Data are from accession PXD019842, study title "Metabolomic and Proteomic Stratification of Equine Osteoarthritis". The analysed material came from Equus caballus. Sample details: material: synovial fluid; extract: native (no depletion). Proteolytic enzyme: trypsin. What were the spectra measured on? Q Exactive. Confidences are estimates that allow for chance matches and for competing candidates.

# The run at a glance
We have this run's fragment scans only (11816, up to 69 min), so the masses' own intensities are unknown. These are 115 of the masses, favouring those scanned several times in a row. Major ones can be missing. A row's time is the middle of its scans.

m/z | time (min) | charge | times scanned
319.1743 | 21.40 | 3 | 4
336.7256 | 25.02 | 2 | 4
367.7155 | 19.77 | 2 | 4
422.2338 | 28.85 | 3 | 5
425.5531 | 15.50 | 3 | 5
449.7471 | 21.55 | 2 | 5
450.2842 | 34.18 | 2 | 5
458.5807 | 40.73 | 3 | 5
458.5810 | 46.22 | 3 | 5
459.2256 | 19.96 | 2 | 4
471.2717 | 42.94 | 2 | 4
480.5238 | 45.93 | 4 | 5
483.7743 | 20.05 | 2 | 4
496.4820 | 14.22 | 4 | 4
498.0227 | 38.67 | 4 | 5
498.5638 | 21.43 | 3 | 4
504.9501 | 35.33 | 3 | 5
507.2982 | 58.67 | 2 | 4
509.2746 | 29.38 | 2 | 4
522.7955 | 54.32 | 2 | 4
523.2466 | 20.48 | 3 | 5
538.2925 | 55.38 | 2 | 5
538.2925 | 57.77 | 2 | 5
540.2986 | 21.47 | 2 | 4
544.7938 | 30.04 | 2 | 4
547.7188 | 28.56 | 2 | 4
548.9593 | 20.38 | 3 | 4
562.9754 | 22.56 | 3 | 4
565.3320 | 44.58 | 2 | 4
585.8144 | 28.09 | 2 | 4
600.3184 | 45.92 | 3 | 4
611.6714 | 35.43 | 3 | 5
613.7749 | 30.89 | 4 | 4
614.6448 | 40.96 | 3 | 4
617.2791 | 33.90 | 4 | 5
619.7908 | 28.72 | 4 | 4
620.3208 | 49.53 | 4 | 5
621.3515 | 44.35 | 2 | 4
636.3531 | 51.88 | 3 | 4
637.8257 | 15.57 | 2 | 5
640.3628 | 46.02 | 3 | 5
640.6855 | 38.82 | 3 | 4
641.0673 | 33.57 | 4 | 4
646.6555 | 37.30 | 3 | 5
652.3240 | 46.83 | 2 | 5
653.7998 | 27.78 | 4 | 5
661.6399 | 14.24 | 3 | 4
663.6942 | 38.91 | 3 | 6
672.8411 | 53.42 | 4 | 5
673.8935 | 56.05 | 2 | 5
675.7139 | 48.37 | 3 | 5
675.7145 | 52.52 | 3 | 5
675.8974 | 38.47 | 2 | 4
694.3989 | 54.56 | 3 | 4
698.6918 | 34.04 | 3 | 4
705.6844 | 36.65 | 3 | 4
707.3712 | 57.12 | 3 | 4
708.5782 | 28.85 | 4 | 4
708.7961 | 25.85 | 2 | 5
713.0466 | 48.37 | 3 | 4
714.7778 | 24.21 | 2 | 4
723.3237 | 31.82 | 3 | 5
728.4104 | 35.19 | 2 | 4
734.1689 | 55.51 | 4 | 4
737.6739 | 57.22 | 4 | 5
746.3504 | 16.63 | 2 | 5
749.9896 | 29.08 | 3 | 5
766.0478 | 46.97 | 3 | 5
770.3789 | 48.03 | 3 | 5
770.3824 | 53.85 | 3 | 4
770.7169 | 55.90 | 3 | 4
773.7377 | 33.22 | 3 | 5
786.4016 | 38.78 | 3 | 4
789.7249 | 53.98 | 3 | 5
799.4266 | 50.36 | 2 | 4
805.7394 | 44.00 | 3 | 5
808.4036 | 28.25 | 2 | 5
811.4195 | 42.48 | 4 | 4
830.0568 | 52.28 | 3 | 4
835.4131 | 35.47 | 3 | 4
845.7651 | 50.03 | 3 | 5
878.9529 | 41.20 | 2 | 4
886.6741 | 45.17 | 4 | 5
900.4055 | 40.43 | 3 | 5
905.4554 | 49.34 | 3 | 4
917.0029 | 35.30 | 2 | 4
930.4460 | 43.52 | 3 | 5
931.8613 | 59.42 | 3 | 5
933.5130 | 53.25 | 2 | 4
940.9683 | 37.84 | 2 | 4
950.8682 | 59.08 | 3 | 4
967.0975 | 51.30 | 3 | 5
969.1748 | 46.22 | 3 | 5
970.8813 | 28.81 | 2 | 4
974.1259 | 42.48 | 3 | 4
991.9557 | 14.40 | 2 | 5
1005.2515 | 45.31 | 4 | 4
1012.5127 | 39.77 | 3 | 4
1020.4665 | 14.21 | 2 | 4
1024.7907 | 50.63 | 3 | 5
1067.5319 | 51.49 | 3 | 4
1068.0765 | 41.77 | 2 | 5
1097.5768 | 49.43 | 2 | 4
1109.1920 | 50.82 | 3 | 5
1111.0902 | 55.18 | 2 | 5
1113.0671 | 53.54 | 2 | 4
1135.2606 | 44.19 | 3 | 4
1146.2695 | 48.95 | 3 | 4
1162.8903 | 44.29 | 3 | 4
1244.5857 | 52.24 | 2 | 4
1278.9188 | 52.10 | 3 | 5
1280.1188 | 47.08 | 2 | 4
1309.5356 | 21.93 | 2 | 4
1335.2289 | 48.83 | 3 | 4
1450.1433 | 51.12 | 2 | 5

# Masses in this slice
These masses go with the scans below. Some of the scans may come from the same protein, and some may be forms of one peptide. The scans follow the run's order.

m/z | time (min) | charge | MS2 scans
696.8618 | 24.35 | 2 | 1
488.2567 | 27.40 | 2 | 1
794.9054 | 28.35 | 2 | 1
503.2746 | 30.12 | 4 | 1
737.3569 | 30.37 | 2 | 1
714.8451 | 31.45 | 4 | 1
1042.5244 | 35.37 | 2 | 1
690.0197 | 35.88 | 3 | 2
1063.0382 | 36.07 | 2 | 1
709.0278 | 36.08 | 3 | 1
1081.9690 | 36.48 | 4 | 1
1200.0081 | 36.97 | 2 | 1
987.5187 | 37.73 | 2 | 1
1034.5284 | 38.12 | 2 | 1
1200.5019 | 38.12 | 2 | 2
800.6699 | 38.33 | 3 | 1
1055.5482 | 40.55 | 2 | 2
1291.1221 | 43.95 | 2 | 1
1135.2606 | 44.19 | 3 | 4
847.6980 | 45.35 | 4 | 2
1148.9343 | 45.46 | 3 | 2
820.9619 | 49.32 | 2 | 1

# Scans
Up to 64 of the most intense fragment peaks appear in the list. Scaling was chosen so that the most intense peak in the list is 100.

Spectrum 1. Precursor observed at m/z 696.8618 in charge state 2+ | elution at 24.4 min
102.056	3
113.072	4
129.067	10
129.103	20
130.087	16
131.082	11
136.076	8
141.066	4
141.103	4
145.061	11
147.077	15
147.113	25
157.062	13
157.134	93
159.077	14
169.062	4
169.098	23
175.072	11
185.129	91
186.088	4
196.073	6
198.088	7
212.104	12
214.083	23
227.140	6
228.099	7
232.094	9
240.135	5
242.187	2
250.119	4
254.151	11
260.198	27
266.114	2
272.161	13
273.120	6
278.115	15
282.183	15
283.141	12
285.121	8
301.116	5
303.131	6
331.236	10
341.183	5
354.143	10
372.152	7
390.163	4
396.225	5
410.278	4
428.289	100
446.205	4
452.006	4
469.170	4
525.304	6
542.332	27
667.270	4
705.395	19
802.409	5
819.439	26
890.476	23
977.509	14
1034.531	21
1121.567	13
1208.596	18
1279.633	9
Peaks accounted for:
129.103  y1-18
130.087  y1-17
131.082  int AS-28
136.076  imm Y
141.066  int AS-18
141.103  int PA-28
145.061  int SG
147.077  int SS-28
147.113  y1
157.062  int SS-18
157.134  a2
159.077  int AS
169.098  int PA
175.072  int SS
185.129  b2
186.088  int AN
212.104  int NP
214.083  int SSG-18
232.094  int SSG
242.187  y2-18
250.119  int NY-28
254.151  b3-18
260.198  y2
272.161  b3
273.120  int SAN
278.115  int NY
282.183  int PAL
283.141  int NPA
303.131  int ASSG
331.236  y3
341.183  b4-18
396.225  int NPAL
410.278  y4-18
428.289  y4
446.205  int YNPA
525.304  y5-17
542.332  y5
705.395  y6
802.409  y7-17
819.439  y7
890.476  y8
977.509  y9
1034.531  y10
1121.567  y11
1208.596  y12
1279.633  y13
Putative peptide: IASSGSANYNPALK
Match confidence: 0.99
From: Immunoglobulin heavy constant mu (IGHM, H9GZQ9)

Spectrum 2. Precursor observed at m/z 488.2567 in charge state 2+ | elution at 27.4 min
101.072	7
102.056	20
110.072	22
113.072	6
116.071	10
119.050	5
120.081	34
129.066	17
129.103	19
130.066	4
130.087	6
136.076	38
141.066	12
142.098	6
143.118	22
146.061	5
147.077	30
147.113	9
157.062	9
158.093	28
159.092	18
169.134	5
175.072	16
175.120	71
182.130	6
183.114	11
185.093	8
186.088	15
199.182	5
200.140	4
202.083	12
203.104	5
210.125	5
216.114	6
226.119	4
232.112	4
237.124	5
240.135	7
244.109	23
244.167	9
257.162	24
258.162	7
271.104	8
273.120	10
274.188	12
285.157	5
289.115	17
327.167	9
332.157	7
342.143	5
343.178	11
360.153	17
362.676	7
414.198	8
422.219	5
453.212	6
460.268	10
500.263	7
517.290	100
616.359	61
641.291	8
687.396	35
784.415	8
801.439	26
Peaks accounted for:
147.077  a2
157.062  b2-18
158.093  y1-17
159.092  imm W
175.072  b2
175.120  y1
186.088  int NA
202.083  int SN
216.114  int GW-28
244.109  int GW
257.162  y2-17
271.104  b3-18
273.120  int SNA
274.188  y2
285.157  int NAV
289.115  b3
332.157  a4
342.143  b4-18
343.178  int VGW
360.153  b4
460.268  y3
500.263  y4-17
517.290  y4
616.359  y5
687.396  y6
784.415  y7-17
801.439  y7
Putative peptide: SSNAVGWVR
Match confidence: 0.99
From: a variant or close relative of Immunoglobulin heavy constant mu (IGHM, H9GZQ9)

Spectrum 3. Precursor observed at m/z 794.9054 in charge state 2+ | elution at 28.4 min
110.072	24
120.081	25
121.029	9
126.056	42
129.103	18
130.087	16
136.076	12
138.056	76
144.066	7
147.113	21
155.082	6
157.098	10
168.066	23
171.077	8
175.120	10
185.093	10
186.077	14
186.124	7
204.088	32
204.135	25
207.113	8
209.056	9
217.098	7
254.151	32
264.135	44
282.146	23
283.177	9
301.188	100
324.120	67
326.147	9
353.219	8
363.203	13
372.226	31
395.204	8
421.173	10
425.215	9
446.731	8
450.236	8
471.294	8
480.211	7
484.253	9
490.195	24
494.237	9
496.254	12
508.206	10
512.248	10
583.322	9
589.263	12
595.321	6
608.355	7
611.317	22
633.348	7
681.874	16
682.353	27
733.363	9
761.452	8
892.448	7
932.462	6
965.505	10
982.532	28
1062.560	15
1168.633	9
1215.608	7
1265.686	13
Peaks accounted for:
110.072  imm H
129.103  y1-18
130.087  y1-17
147.113  y1
155.082  int PG
157.098  int PS-28
185.093  int PS
186.124  y2-18
204.135  y2
209.056  b2-18
264.135  int PPS-18
282.146  int PPS
283.177  y3-18
301.188  y3
324.120  b3
326.147  int TSH
372.226  y4
395.204  int SHVA
421.173  b4
425.215  int VTSH
471.294  y5
480.211  a5
490.195  b5-18
508.206  b5
589.263  b6-18
608.355  y6
633.348  y13^2+
681.874  y14^2+
965.505  y10-17
982.532  y10
1168.633  y12
1265.686  y13
Putative peptide: (pyro)-QDPPSVSVTSHVAPGK
Match confidence: 0.99
From: Zinc-alpha-2-glycoprotein (AZGP1, A0A3Q2I8Y6)

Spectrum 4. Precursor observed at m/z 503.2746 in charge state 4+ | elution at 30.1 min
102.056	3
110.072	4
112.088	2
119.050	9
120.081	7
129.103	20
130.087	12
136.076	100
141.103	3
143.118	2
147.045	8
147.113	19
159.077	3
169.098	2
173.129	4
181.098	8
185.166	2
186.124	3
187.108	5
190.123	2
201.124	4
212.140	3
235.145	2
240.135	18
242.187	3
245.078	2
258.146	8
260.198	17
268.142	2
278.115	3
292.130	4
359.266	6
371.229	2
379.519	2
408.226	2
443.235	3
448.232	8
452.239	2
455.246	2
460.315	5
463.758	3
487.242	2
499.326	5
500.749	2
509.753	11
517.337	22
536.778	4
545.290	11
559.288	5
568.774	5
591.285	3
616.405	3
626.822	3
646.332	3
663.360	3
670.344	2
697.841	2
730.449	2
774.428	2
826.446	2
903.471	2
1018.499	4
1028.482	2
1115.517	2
Peaks accounted for:
102.056  imm E
112.088  imm R-17
129.103  y1-18
130.087  y1-17
136.076  imm Y
147.113  y1
159.077  int GT
173.129  int TV-28
201.124  int TV
240.135  int KE-18
242.187  y2-18
245.078  int ED
258.146  int KE
260.198  y2
278.115  int YN
292.130  b2
359.266  y3
371.229  int GTVL
443.235  b7-18^2+
448.232  b3
452.239  b7^2+
460.315  y4
499.326  y5-18
500.749  b8-18^2+
509.753  b8^2+
517.337  y5
545.290  b4
559.288  b9^2+
616.405  y6
646.332  b5
670.344  int PTKEDV
697.841  b11^2+
730.449  y7
774.428  b6
903.471  b7
1018.499  b8
Putative peptide: YQRPTKEDVYNVGTVLK
Match confidence: 0.99
From: Complement component 4 binding protein alpha (C4BPA, A0A3Q2HVB6)

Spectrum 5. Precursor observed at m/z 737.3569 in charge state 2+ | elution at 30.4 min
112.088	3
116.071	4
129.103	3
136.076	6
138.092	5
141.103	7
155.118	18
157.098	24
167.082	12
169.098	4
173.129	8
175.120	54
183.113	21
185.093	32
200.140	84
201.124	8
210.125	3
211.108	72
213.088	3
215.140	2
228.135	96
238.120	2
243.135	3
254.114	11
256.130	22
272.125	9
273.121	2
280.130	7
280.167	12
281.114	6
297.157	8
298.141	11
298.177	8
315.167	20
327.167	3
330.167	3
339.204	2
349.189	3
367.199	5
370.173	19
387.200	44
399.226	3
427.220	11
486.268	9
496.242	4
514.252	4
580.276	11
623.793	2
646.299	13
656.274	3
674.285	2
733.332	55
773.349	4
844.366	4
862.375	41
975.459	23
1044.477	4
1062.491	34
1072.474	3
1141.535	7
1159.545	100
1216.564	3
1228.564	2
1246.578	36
Peaks accounted for:
112.088  imm R-17
157.098  int SP-28
167.082  int SP-18
173.129  int LS-28
175.120  y1
183.113  int LS-18
185.093  int SP
200.140  a2
201.124  int LS
210.125  b2-18
211.108  b2-17
213.088  int PD
215.140  int LE-28
228.135  b2
243.135  int LE
254.114  int SPS-18
272.125  int SPS
273.121  y2-17
280.167  int LSP-18
297.157  b3-18
298.141  b3-17
298.177  int LSP
315.167  b3
330.167  int SLE
370.173  y3-17
387.200  y3
427.220  int PSLE
486.268  y4
514.252  int PSLES
580.276  y10^2+
623.793  y11^2+
646.299  y5
674.285  int PSLESC(cam)
733.332  y6
844.366  y7-18
862.375  y7
975.459  y8
1044.477  y9-18
1062.491  y9
1141.535  y10-18
1159.545  y10
1228.564  y11-18
1246.578  y11
Putative peptide: NLSPSLESC(cam)VPDR
Match confidence: 0.99
From: Prothrombin (F2, F7BFJ1)

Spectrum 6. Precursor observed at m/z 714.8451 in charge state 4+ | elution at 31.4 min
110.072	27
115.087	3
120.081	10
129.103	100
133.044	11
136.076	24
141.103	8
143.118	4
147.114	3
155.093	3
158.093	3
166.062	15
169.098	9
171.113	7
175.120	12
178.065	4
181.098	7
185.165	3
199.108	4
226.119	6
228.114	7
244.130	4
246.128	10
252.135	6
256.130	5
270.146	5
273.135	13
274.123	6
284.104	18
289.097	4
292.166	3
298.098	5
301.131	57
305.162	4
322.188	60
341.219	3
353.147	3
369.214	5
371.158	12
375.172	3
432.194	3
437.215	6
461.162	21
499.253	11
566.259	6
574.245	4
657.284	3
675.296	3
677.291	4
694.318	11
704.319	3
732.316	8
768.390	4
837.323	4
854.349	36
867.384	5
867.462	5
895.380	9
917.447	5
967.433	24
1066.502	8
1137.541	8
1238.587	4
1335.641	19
Peaks accounted for:
110.072  imm H
120.081  imm F
133.044  imm C(cam)
136.076  imm Y
141.103  int PA-28
143.118  int AV-28
158.093  y1-17
169.098  int PA
171.113  int AV
175.120  y1
181.098  int PT-18
199.108  int PT
244.130  int DK
246.128  int C(cam)L-28
252.135  int PTA-18
256.130  int PAS
270.146  int PTA
273.135  a2
274.123  int C(cam)L
289.097  int C(cam)Q
292.166  int YK
298.098  int HC(cam)
301.131  b2
305.162  y2-17
322.188  y2
369.214  int PTAV
371.158  int PASD
375.172  int C(cam)LT
432.194  int C(cam)LTG
437.215  y3
461.162  b3
499.253  int PASDK
566.259  y4
574.245  b4
657.284  b5-18
675.296  b5
677.291  y5-17
694.318  y5
704.319  a6
732.316  b6
837.323  y6-17
854.349  y6
867.384  a7
895.380  b7
917.447  y16^2+
967.433  y7
1066.502  y8
1137.541  y9
1238.587  y10
1335.641  y11
Putative peptide: YHC(cam)LTGYKPASDKPTAVIC(cam)QEDFR
Match confidence: 0.99
From: Complement component 4 binding protein alpha (C4BPA, A0A3Q2HVB6)

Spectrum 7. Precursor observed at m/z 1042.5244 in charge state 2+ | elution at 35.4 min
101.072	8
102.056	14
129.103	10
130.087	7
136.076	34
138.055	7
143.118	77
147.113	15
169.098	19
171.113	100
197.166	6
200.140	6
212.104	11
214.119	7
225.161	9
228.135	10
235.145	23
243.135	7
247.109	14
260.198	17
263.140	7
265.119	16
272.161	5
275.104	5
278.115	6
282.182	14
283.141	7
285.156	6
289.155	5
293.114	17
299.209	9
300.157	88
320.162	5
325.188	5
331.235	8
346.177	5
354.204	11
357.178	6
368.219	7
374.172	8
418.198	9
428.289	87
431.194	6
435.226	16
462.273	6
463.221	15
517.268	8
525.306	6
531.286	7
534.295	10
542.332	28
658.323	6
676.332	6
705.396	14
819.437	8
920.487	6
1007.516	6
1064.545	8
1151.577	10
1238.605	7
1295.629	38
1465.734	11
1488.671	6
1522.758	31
Peaks accounted for: -
Putative peptide: no peptide assigned

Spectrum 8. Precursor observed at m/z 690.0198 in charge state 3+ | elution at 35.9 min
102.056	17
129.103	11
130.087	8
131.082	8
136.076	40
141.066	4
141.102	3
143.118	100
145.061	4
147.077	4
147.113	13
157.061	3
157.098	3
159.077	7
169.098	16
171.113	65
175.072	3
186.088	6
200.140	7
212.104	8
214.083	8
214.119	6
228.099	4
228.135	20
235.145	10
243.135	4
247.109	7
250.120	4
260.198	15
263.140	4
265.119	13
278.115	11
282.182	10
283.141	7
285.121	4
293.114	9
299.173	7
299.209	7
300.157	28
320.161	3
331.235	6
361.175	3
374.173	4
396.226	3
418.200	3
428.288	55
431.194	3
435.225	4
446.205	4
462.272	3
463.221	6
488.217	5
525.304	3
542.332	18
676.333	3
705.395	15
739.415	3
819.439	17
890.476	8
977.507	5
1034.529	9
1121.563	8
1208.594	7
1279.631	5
Compared with scan 1, this peptide measures about 675.33 Da heavier. Recurring here: scan 1's y5, y6, y7, y8, y9, y11, y12 and y13.
Peaks accounted for:
102.056  imm E
129.103  y1-18
130.087  y1-17
131.082  int AS-28
136.076  imm Y
141.066  int AS-18
141.102  int PA-28
143.118  a2
145.061  int SG
147.077  int SS-28
147.113  y1
157.061  int SS-18
157.098  int VG
159.077  int AS
169.098  int PA
171.113  b2
175.072  int SS
186.088  int AN
212.104  int NP
214.119  int VGG
228.135  int GGI
235.145  int YV-28
243.135  int LE
250.120  int NY-28
260.198  y2
263.140  int YV
265.119  int EY-28
278.115  int NY
282.182  int PAL
283.141  int NPA
293.114  int EY
299.173  int GGIA
300.157  b3
320.161  int YVG
331.235  y3
396.226  int NPAL
428.288  y4
435.225  a4
446.205  int YNPA
463.221  b4
525.304  y5-17
542.332  y5
676.333  b7
705.395  y6
819.439  y7
890.476  y8
977.507  y9
1034.529  prec^2+
1121.563  y11
1208.594  y12
1279.631  y13
Putative peptide: GLEYVGGIASSGSANYNPALK
Match confidence: 0.99
From: a variant or close relative of Immunoglobulin heavy constant mu (IGHM, H9GZQ9)

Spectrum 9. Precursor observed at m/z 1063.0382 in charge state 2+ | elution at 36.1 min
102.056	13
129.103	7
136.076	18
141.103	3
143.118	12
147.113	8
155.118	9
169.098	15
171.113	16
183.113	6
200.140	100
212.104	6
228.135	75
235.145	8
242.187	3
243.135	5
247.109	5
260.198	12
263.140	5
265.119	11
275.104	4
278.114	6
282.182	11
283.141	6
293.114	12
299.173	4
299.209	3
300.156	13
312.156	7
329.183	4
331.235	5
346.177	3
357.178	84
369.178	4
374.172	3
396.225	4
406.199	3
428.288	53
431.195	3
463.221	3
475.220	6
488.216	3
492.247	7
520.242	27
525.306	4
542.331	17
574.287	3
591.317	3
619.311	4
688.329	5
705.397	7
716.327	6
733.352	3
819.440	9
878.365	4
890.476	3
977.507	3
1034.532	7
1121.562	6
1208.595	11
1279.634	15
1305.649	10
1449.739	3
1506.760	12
Against scan 8, this peptide measures about 57.02 Da heavier. Shared peaks include that scan's y5, y6, y7, y8, y9, y11, y12 and y13. Shifted by that mass: that scan's b2 to 228.135, b3 to 357.178, b4 to 520.242, b7 to 733.352.
Peaks accounted for:
102.056  imm E
129.103  y1-18
136.076  imm Y
141.103  int PA-28
143.118  int GI-28
147.113  y1
169.098  int PA
171.113  int GI
200.140  a2
212.104  int NP
228.135  b2
235.145  int YV-28
242.187  y2-18
243.135  int LE
260.198  y2
263.140  int YV
265.119  int EY-28
275.104  int EY-18
278.114  int NY
282.182  int PAL
283.141  int NPA
293.114  int EY
299.173  int GGIA
329.183  a3
331.235  y3
357.178  b3
396.225  int NPAL
406.199  int LEY
428.288  y4
492.247  a4
520.242  b4
525.306  y5-17
542.331  y5
591.317  a5
619.311  b5
705.397  y6
733.352  b7
819.440  y7
890.476  y8
977.507  y9
1034.532  y10
1121.562  y11
1208.595  y12
1279.634  y13
1449.739  y15
1506.760  y16
Putative peptide: (cam)-GLEYVGGIASSGSANYNPALK
Match confidence: 0.70
From: a variant or close relative of Immunoglobulin heavy constant mu (IGHM, H9GZQ9), if the peptide is right

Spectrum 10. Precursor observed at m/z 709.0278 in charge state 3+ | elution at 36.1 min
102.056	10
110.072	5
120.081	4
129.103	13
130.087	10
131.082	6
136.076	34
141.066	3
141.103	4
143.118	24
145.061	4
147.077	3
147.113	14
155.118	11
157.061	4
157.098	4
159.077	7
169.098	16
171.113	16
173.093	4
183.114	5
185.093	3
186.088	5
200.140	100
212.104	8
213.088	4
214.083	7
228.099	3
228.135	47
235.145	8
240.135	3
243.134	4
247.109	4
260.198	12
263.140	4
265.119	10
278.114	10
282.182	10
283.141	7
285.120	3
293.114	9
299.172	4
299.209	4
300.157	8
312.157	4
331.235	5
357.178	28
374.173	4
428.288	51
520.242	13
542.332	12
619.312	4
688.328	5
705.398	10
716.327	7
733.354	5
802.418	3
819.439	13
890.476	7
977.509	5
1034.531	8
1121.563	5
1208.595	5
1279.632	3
Against scan 8, this peptide measures about 57.02 Da heavier. The peaks in common include that scan's y5, y6, y7, y8, y9, y11, y12 and y13. Moved by the same mass: that scan's b2 to 228.135, b3 to 357.178, b4 to 520.242, b7 to 733.354.
Peaks accounted for:
102.056  imm E
129.103  y1-18
130.087  y1-17
131.082  int AS-28
136.076  imm Y
141.066  int AS-18
141.103  int PA-28
143.118  int GI-28
145.061  int SG
147.113  y1
157.098  int VG
159.077  int AS
169.098  int PA
171.113  int GI
186.088  int AN
200.140  a2
212.104  int NP
228.135  b2
235.145  int YV-28
243.134  int LE
260.198  y2
263.140  int YV
265.119  int EY-28
278.114  int NY
282.182  int PAL
283.141  int NPA
293.114  int EY
299.172  int GGIA
331.235  y3
357.178  b3
428.288  y4
520.242  b4
542.332  y5
619.312  b5
705.398  y6
733.354  b7
802.418  y7-17
819.439  y7
890.476  y8
977.509  y9
1034.531  y10
1121.563  y11
1208.595  y12
1279.632  y13
Putative peptide: (cam)-GLEYVGGIASSGSANYNPALK
Match confidence: 0.70
Other contenders: GLE(cam)YVGGIASSGSANYNPALK [0.05]
The site of the modification is ambiguous.
From: a variant or close relative of Immunoglobulin heavy constant mu (IGHM, H9GZQ9), if the peptide is right

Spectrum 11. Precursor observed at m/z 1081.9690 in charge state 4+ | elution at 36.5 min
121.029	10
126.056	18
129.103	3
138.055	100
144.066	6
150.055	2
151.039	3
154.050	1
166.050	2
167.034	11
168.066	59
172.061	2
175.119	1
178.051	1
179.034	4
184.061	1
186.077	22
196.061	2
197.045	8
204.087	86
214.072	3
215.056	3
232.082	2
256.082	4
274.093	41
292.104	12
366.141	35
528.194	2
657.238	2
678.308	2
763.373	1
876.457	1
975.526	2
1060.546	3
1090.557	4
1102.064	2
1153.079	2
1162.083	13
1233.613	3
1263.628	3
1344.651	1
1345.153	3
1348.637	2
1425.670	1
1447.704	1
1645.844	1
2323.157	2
Peaks accounted for:
138.055  HexNAc fragment oxonium
144.066  HexNAc fragment oxonium
168.066  HexNAc-2H2O oxonium
175.119  y1
186.077  HexNAc-H2O oxonium
204.087  HexNAc oxonium
274.093  NeuAc-H2O oxonium
292.104  NeuAc oxonium
366.141  HexHexNAc oxonium
528.194  Hex2HexNAc oxonium
657.238  HexHexNAcNeuAc oxonium
763.373  b8
876.457  b9
975.526  b10
1060.546  Y0^2+
1090.557  b11
1162.083  Y1^2+
1263.628  Y2^2+
1344.651  Y3^2+
1345.153  Y3^2+ isotope
1425.670  Y4^2+
1645.844  b17
2323.157  Y1
Putative peptide: YKGTAGNALVDGASQLVGEN(HexNAc4Hex5NeuAc2)R
Match confidence: 0.90
From: Fibrinogen beta chain (FGB, F6PH38)

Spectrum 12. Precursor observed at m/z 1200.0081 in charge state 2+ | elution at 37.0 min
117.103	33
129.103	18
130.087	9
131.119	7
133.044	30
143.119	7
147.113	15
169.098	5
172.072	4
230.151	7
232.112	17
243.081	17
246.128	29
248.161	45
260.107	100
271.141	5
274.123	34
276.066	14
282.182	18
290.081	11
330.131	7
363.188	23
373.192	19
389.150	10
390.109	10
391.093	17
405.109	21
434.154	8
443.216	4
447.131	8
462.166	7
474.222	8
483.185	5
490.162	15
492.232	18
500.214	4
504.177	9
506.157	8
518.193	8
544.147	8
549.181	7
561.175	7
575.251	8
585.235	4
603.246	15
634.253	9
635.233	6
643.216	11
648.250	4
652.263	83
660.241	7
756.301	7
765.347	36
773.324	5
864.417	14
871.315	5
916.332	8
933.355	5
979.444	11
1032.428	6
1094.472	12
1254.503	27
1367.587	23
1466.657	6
Peaks accounted for:
129.103  y1-18
130.087  y1-17
133.044  imm C(cam)
147.113  y1
172.072  int NG
230.151  y2-18
232.112  a2
246.128  int C(cam)I-28
248.161  y2
260.107  b2
271.141  int GNV
274.123  int C(cam)I
276.066  int C(cam)D
290.081  int C(cam)E
330.131  int DDV
363.188  y3
373.192  b3
389.150  int IC(cam)D
390.109  int C(cam)DN
391.093  int C(cam)DD
405.109  int C(cam)ED
434.154  int C(cam)IC(cam)
443.216  int DDVI
447.131  int C(cam)DNG
474.222  y4-18
490.162  int C(cam)DDV
492.232  y4
504.177  int LC(cam)DD
506.157  int C(cam)EDT
518.193  int IC(cam)ED
549.181  int C(cam)IC(cam)D
634.253  y5-18
635.233  y5-17
648.250  b5
652.263  y5
765.347  y6
864.417  y7
916.332  b8-17
933.355  b8
979.444  y8
1032.428  b9
1094.472  y9
1254.503  y10
1367.587  y11
1466.657  y12
Putative peptide: VC(cam)IC(cam)DNGNVLC(cam)DDVIC(cam)EDTK
Match confidence: 0.99
From: Collagen type I alpha 1 chain (COL1A1, A0A9L0RB71)

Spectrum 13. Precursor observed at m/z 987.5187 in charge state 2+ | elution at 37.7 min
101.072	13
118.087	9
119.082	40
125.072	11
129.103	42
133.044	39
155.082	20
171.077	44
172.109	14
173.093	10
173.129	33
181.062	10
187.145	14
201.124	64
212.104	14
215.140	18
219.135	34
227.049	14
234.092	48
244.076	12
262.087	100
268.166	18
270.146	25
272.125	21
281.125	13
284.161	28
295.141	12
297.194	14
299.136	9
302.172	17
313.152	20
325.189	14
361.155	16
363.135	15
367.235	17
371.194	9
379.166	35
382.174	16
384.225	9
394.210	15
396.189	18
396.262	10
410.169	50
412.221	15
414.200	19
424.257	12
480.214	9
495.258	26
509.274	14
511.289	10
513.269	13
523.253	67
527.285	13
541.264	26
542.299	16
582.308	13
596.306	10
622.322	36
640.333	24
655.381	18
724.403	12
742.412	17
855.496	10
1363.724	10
Peaks accounted for:
101.072  imm Q
118.087  y1
133.044  imm C(cam)
201.124  y2-18
212.104  int GPG
219.135  y2
268.166  int PGL
284.161  int TLS-18
295.141  int PSQ-18
299.136  int SGPG
302.172  int TLS
313.152  int PSQ
325.189  int GPGL
361.155  y3-18
363.135  int TC(cam)T
367.235  int PGLV
379.166  y3
410.169  b5-18
414.200  int PSQT
480.214  y4
513.269  a6
523.253  b6-18
527.285  int PSQTL
541.264  b6
582.308  b12-18^2+
622.322  b7-18
640.333  b7
1363.724  b14-18
Putative peptide: ESGPGLVKPSQTLSLTC(cam)TV
Match confidence: 0.90
From: Immunoglobulin heavy constant mu (IGHM, H9GZQ9)

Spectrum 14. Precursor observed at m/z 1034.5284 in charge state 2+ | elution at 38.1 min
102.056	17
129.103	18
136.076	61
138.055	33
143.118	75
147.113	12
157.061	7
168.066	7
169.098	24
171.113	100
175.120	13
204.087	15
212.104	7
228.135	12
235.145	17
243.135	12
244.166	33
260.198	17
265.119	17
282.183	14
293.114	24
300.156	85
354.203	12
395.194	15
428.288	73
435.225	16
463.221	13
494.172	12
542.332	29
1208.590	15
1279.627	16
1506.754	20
Same neutral mass as scan 8, at another charge, but 2 min later. The peaks in common include scan 8's b3, b4, y1, y2, y4, y5, y12 and y13.
Peaks accounted for:
102.056  imm E
129.103  y1-18
136.076  imm Y
143.118  a2
147.113  y1
169.098  int PA
171.113  b2
212.104  int NP
228.135  int GGI
243.135  int LE
260.198  y2
265.119  int EY-28
282.183  int PAL
293.114  int EY
300.156  b3
428.288  y4
435.225  a4
463.221  b4
542.332  y5
1208.590  y12
1279.627  y13
1506.754  y16
Putative peptide: GLEYVGGIASSGSANYNPALK
Match confidence: 0.99
From: a variant or close relative of Immunoglobulin heavy constant mu (IGHM, H9GZQ9)

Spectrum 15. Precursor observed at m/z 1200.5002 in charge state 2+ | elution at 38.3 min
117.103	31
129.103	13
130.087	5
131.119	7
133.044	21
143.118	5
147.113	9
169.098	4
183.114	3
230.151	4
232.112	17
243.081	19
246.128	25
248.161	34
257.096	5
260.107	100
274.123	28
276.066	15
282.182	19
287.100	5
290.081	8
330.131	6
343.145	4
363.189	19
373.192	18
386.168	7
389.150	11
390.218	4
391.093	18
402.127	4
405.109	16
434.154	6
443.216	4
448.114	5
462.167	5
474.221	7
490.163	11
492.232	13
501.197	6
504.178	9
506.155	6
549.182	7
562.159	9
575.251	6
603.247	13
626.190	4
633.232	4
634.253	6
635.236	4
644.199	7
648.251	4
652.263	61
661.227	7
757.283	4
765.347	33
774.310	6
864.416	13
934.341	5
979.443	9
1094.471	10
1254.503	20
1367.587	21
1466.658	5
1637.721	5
Relative to scan 12, the neutral mass is about 0.98 Da heavier. The peaks in common include that scan's y5, y6, y7, y8, y9, y10, y11 and y12. Moved by the same mass: scan 12's b8 to 934.341.
Peaks accounted for:
129.103  y1-18
130.087  y1-17
133.044  imm C(cam)
147.113  y1
230.151  y2-18
232.112  a2
246.128  int C(cam)I-28
248.161  y2
260.107  b2
274.123  int C(cam)I
276.066  int C(cam)D
287.100  int N(deam)GN
290.081  int C(cam)E
330.131  int DDV
363.189  y3
373.192  b3
386.168  int N(deam)GNV
389.150  int IC(cam)D
391.093  int C(cam)DN(deam)
402.127  int DN(deam)GN
405.109  int C(cam)ED
434.154  int C(cam)IC(cam)
443.216  int DDVI
448.114  int C(cam)DN(deam)G
474.221  y4-18
490.163  int C(cam)DDV
492.232  y4
504.178  int IC(cam)DN(deam)
506.155  int C(cam)EDT
549.182  int C(cam)IC(cam)D
634.253  y5-18
635.236  y5-17
648.251  b5
652.263  y5
765.347  y6
864.416  y7
934.341  b8
979.443  y8
1094.471  y9
1254.503  y10
1367.587  y11
1466.658  y12
1637.721  y14
Putative peptide: VC(cam)IC(cam)DN(deam)GNVLC(cam)DDVIC(cam)EDTK
Match confidence: 0.98
From: Collagen type I alpha 1 chain (COL1A1, A0A9L0RB71)

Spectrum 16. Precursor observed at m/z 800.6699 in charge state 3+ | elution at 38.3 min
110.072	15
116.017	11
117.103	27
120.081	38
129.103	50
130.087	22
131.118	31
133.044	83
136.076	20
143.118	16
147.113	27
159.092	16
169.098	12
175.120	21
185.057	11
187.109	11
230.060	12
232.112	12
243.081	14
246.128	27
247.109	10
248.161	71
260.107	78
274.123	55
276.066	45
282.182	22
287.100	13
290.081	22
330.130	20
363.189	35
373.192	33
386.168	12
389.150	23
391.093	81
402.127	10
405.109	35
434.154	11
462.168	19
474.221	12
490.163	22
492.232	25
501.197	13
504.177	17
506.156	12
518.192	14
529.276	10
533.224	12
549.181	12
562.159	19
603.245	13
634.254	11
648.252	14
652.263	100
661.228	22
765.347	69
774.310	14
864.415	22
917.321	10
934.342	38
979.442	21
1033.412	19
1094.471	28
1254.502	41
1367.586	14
Same neutral mass as scan 15, in a different charge state and at about the same time. Shared peaks include scan 15's y4, y5, y6, y7, y8, y9, y10 and y11.
Peaks accounted for:
129.103  y1-18
130.087  y1-17
133.044  imm C(cam)
147.113  y1
232.112  a2
246.128  int C(cam)I-28
248.161  y2
260.107  b2
274.123  int C(cam)I
276.066  int C(cam)D
287.100  int N(deam)GN
290.081  int C(cam)E
330.130  int DDV
363.189  y3
373.192  b3
386.168  int N(deam)GNV
389.150  int IC(cam)D
391.093  int C(cam)DN(deam)
402.127  int DN(deam)GN
405.109  int C(cam)ED
434.154  int C(cam)IC(cam)
474.221  y4-18
490.163  int C(cam)DDV
492.232  y4
504.177  int IC(cam)DN(deam)
506.156  int C(cam)EDT
518.192  int IC(cam)ED
533.224  b4
549.181  int C(cam)IC(cam)D
634.254  y5-18
648.252  b5
652.263  y5
765.347  y6
864.415  y7
917.321  b8-17
934.342  b8
979.442  y8
1033.412  b9
1094.471  y9
1254.502  y10
1367.586  y11
Putative peptide: VC(cam)IC(cam)DN(deam)GNVLC(cam)DDVIC(cam)EDTK
Match confidence: 0.75
Other contenders: VC(cam)IC(cam)DNGN(deam)VLC(cam)DDVIC(cam)EDTK [0.20]
The site of the modification is ambiguous.
From: Collagen type I alpha 1 chain (COL1A1, A0A9L0RB71)

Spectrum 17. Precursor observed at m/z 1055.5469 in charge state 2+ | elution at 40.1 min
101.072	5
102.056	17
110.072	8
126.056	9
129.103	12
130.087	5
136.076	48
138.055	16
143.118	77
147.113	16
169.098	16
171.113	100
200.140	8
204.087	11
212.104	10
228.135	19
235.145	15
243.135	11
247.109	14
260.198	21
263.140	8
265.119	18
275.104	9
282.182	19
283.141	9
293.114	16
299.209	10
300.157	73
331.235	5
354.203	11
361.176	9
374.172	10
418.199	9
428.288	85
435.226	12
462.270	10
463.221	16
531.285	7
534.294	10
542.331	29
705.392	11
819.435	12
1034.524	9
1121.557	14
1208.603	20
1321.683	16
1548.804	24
Relative to scan 1, this peptide measures about 717.37 Da heavier. The peaks in common include scan 1's y3, y4, y5, y6, y7, y10, y11 and y12.
Peaks accounted for:
102.056  imm E
129.103  y1-18
130.087  y1-17
136.076  imm Y
143.118  a2
147.113  y1
169.098  int PA
171.113  b2
212.104  int NP
235.145  int YV-28
243.135  int LE
260.198  y2
263.140  int YV
265.119  int EY-28
275.104  int EY-18
282.182  int PAL
283.141  int NPA
293.114  int EY
300.157  b3
331.235  y3
428.288  y4
435.226  a4
463.221  b4
542.331  y5
705.392  y6
819.435  y7
1034.524  y10
1121.557  y11
1208.603  y12
1548.804  y16
Putative peptide: GLEYVGVIASSGSANYNPALK
Match confidence: 0.95
From: Immunoglobulin heavy constant mu (IGHM, H9GZQ9)

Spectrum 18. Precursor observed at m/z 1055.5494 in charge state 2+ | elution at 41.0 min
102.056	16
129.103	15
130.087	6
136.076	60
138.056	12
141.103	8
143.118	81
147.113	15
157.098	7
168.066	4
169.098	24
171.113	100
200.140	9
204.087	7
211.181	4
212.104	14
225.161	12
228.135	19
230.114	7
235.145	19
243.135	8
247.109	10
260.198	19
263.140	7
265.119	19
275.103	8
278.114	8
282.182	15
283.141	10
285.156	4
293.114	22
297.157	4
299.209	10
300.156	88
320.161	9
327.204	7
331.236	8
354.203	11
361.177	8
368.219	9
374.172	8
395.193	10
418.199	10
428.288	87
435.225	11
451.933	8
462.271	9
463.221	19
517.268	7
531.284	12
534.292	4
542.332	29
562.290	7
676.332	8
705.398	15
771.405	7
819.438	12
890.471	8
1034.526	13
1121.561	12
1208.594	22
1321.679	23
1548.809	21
The same precursor as scan 17. The peaks in common include scan 17's y4, y5, y6, y7, y10, y11, y12 and y16.
Peaks accounted for:
102.056  imm E
129.103  y1-18
130.087  y1-17
136.076  imm Y
141.103  int PA-28
143.118  a2
147.113  y1
157.098  int VG
169.098  int PA
171.113  b2
212.104  int NP
235.145  int YV-28
243.135  int LE
260.198  y2
263.140  int YV
265.119  int EY-28
275.103  int EY-18
278.114  int NY
282.182  int PAL
283.141  int NPA
293.114  int EY
300.156  b3
320.161  int YVG
331.236  y3
428.288  y4
435.225  a4
463.221  b4
534.292  a5
542.332  y5
562.290  b5
705.398  y6
819.438  y7
890.471  y8
1034.526  y10
1121.561  y11
1208.594  y12
1548.809  y16
Putative peptide: GLEYVGVIASSGSANYNPALK
Match confidence: 0.80
Other contenders: GLEYVGVAISSGSANYNPALK [0.15]
The peaks leave doubt about the order of one residue pair.
From: Immunoglobulin heavy constant mu (IGHM, H9GZQ9), if the peptide is right

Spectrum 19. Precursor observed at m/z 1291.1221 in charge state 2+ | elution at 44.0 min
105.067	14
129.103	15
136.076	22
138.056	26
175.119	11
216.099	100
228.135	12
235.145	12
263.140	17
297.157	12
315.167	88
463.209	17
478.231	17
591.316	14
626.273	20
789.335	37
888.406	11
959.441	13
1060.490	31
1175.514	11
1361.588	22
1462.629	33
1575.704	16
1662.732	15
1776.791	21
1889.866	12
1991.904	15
Peaks accounted for: -
Putative peptide: no confident match

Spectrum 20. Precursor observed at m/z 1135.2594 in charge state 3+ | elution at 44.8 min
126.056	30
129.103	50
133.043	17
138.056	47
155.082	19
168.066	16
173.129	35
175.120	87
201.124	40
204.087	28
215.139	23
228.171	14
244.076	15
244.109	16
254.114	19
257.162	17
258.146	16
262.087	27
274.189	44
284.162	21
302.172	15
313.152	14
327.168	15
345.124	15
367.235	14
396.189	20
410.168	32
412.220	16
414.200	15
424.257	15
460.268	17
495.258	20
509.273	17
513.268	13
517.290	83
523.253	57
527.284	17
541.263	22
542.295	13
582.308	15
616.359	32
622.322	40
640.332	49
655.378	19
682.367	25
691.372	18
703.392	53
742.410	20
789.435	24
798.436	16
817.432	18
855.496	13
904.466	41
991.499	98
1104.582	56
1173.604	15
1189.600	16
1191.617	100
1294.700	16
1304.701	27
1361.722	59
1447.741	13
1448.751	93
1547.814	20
Peaks accounted for: -
Putative peptide: unassigned

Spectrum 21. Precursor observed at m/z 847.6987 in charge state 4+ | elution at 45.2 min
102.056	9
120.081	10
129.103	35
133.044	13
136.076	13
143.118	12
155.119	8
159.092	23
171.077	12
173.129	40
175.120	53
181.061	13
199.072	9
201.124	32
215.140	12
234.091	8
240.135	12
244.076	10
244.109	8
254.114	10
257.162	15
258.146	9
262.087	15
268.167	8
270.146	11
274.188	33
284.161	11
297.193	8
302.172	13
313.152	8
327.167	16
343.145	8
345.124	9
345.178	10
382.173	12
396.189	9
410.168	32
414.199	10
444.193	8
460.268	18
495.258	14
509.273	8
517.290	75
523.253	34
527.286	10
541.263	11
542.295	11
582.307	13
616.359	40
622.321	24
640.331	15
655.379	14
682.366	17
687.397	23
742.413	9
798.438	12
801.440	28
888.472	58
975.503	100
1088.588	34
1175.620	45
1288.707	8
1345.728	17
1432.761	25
Relative to scan 2, the neutral mass is about 2412.27 Da heavier. Recurring here: scan 2's y1, y2, y3, y4, y5, y6 and y7.
Peaks accounted for:
102.056  a1
133.044  imm C(cam)
159.092  imm W
173.129  int LS-28
175.120  y1
199.072  b2-18
201.124  int LS
215.140  int TL
234.091  int TC(cam)-28
240.135  int SGL-18
244.076  int TC(cam)-18
244.109  int GW
257.162  y2-17
258.146  int SGL
262.087  int TC(cam)
268.167  int PGL
274.188  y2
284.161  int TLS-18
302.172  int TLS
313.152  int PSQ
345.178  int TVSG
410.168  b5-18
414.199  int PSQT
460.268  y3
517.290  y4
523.253  b6-18
527.286  int PSQTL
541.263  b6
582.307  b12-18^2+
616.359  y5
622.321  b7-18
640.331  b7
682.366  b14-18^2+
687.397  y6
798.438  b16^2+
801.440  y7
888.472  y8
975.503  y9
1088.588  y10
1175.620  y11
1288.707  y12
1345.728  y13
1432.761  y14
Putative peptide: ESGPGLVKPSQTLSLTC(cam)TVSGLSLSSNAVGWVR
Match confidence: 0.99
From: a variant or close relative of Immunoglobulin heavy constant mu (IGHM, H9GZQ9)

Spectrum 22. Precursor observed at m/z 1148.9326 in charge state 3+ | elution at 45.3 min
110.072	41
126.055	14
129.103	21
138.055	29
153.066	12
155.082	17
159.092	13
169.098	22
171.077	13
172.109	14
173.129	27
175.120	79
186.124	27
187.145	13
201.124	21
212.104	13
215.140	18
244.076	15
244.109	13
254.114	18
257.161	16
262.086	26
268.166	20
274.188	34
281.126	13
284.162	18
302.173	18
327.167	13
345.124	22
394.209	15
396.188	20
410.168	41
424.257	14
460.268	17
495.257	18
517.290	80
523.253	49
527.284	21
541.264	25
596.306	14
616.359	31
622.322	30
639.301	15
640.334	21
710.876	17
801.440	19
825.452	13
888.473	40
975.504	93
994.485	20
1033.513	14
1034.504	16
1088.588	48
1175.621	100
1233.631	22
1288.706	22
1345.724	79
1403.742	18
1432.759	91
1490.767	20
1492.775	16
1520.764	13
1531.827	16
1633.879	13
Compared with scan 21, this peptide measures about 57.01 Da heavier. Recurring here: scan 21's y7, y8, y9, y10, y11, y12, y13 and y14.
Peaks accounted for:
155.082  int GP
159.092  imm W
173.129  int LS-28
175.120  y1
187.145  int TL-28
201.124  int LS
212.104  int GPG
215.140  int TL
244.076  int TC(cam)-18
244.109  int GW
257.161  y2-17
262.086  int TC(cam)
268.166  int PGL
274.188  y2
284.162  int TLS-18
302.173  int TLS
410.168  b5-18
460.268  y3
517.290  y4
523.253  b6-18
527.284  int PSQTL
541.264  b6
616.359  y5
622.322  b7-18
640.334  b7
710.876  b14-18^2+
801.440  y7
825.452  b8
888.473  y8
975.504  y9
1088.588  y10
1175.621  y11
1288.706  y12
1345.724  y13
1432.759  y14
1531.827  y15
Putative peptide: ESGPGLVK(cam)PSQTLSLTC(cam)TVSGLSLSSNAVGWVR
Match confidence: 0.85
From: a variant or close relative of Immunoglobulin heavy constant mu (IGHM, H9GZQ9)

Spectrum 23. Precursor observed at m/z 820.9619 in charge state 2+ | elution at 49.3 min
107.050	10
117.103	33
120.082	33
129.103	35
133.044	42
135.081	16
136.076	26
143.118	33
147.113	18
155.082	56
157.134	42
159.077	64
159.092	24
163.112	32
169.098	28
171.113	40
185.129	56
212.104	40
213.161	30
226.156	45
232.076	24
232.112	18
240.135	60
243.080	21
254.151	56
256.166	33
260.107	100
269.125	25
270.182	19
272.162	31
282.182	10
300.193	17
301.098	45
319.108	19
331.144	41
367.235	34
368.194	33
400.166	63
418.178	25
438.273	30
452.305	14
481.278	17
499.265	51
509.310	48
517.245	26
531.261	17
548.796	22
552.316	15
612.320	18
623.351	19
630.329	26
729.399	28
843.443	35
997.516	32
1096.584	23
Peaks accounted for:
133.044  imm C(cam)
159.077  y2-18
232.112  a2
254.151  int PGV
256.166  int IAA
260.107  b2
269.125  int NPG
270.182  int GVI
272.162  y3-18
282.182  int SVL-18
300.193  int SVL
301.098  int C(cam)AS-18
319.108  int C(cam)AS
331.144  b3
367.235  int PGVI
368.194  int VNPG
400.166  b4-18
418.178  b4
438.273  int PGVIA
509.310  int PGVIAA
517.245  b5
612.320  b6-18
630.329  b6
729.399  b7
843.443  b8
997.516  b10
1096.584  b11
Putative peptide: VC(cam)ASVLVNPGVIAAIGT
Match confidence: 0.99
From: Collagen alpha-3(VI) chain (COL6A3, A0A5F5PTP6)

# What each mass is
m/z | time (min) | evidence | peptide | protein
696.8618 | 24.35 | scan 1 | IASSGSANYNPALK | IGHM
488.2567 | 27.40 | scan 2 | SSNAVGWVR | a variant or close relative of IGHM
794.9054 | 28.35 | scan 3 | (pyro)-QDPPSVSVTSHVAPGK | AZGP1
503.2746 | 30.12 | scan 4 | YQRPTKEDVYNVGTVLK | C4BPA
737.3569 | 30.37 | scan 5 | NLSPSLESC(cam)VPDR | Prothrombin (F7BFJ1)
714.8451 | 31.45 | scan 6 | YHC(cam)LTGYKPASDKPTAVIC(cam)QEDFR | C4BPA
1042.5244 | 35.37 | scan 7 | no label | -
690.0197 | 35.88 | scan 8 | GLEYVGGIASSGSANYNPALK | a variant or close relative of IGHM
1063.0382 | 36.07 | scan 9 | (cam)-GLEYVGGIASSGSANYNPALK (uncertain) | a variant or close relative of IGHM, if the peptide is right
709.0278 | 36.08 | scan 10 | (cam)-GLEYVGGIASSGSANYNPALK (uncertain) | a variant or close relative of IGHM, if the peptide is right
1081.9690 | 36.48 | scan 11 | YKGTAGNALVDGASQLVGEN(HexNAc4Hex5NeuAc2)R | FGB
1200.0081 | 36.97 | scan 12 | VC(cam)IC(cam)DNGNVLC(cam)DDVIC(cam)EDTK | COL1A1
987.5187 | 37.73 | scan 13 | ESGPGLVKPSQTLSLTC(cam)TV | IGHM
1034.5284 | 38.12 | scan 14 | GLEYVGGIASSGSANYNPALK | a variant or close relative of IGHM
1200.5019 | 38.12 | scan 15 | VC(cam)IC(cam)DN(deam)GNVLC(cam)DDVIC(cam)EDTK | COL1A1
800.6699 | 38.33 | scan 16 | VC(cam)IC(cam)DN(deam)GNVLC(cam)DDVIC(cam)EDTK (site uncertain) | COL1A1
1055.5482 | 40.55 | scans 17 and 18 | GLEYVGVIASSGSANYNPALK | IGHM
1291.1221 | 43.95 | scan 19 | no label | -
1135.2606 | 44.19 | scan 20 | no label | -
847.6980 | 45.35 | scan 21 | ESGPGLVKPSQTLSLTC(cam)TVSGLSLSSNAVGWVR | a variant or close relative of IGHM
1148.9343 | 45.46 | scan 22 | ESGPGLVK(cam)PSQTLSLTC(cam)TVSGLSLSSNAVGWVR | a variant or close relative of IGHM
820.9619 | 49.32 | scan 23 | VC(cam)ASVLVNPGVIAAIGT | COL6A3

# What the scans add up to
- Scans 1, 2, 8, 13, 14, 17, 21 and 22: 6 peptides of Immunoglobulin heavy constant mu (IGHM, H9GZQ9) or of its close relatives. Scans 9, 10 and 18 may belong here too.
- Scans 4 and 6: 2 peptides of Complement component 4 binding protein alpha (C4BPA, A0A3Q2HVB6). These scans cover residues 433-473 of its 714 residues.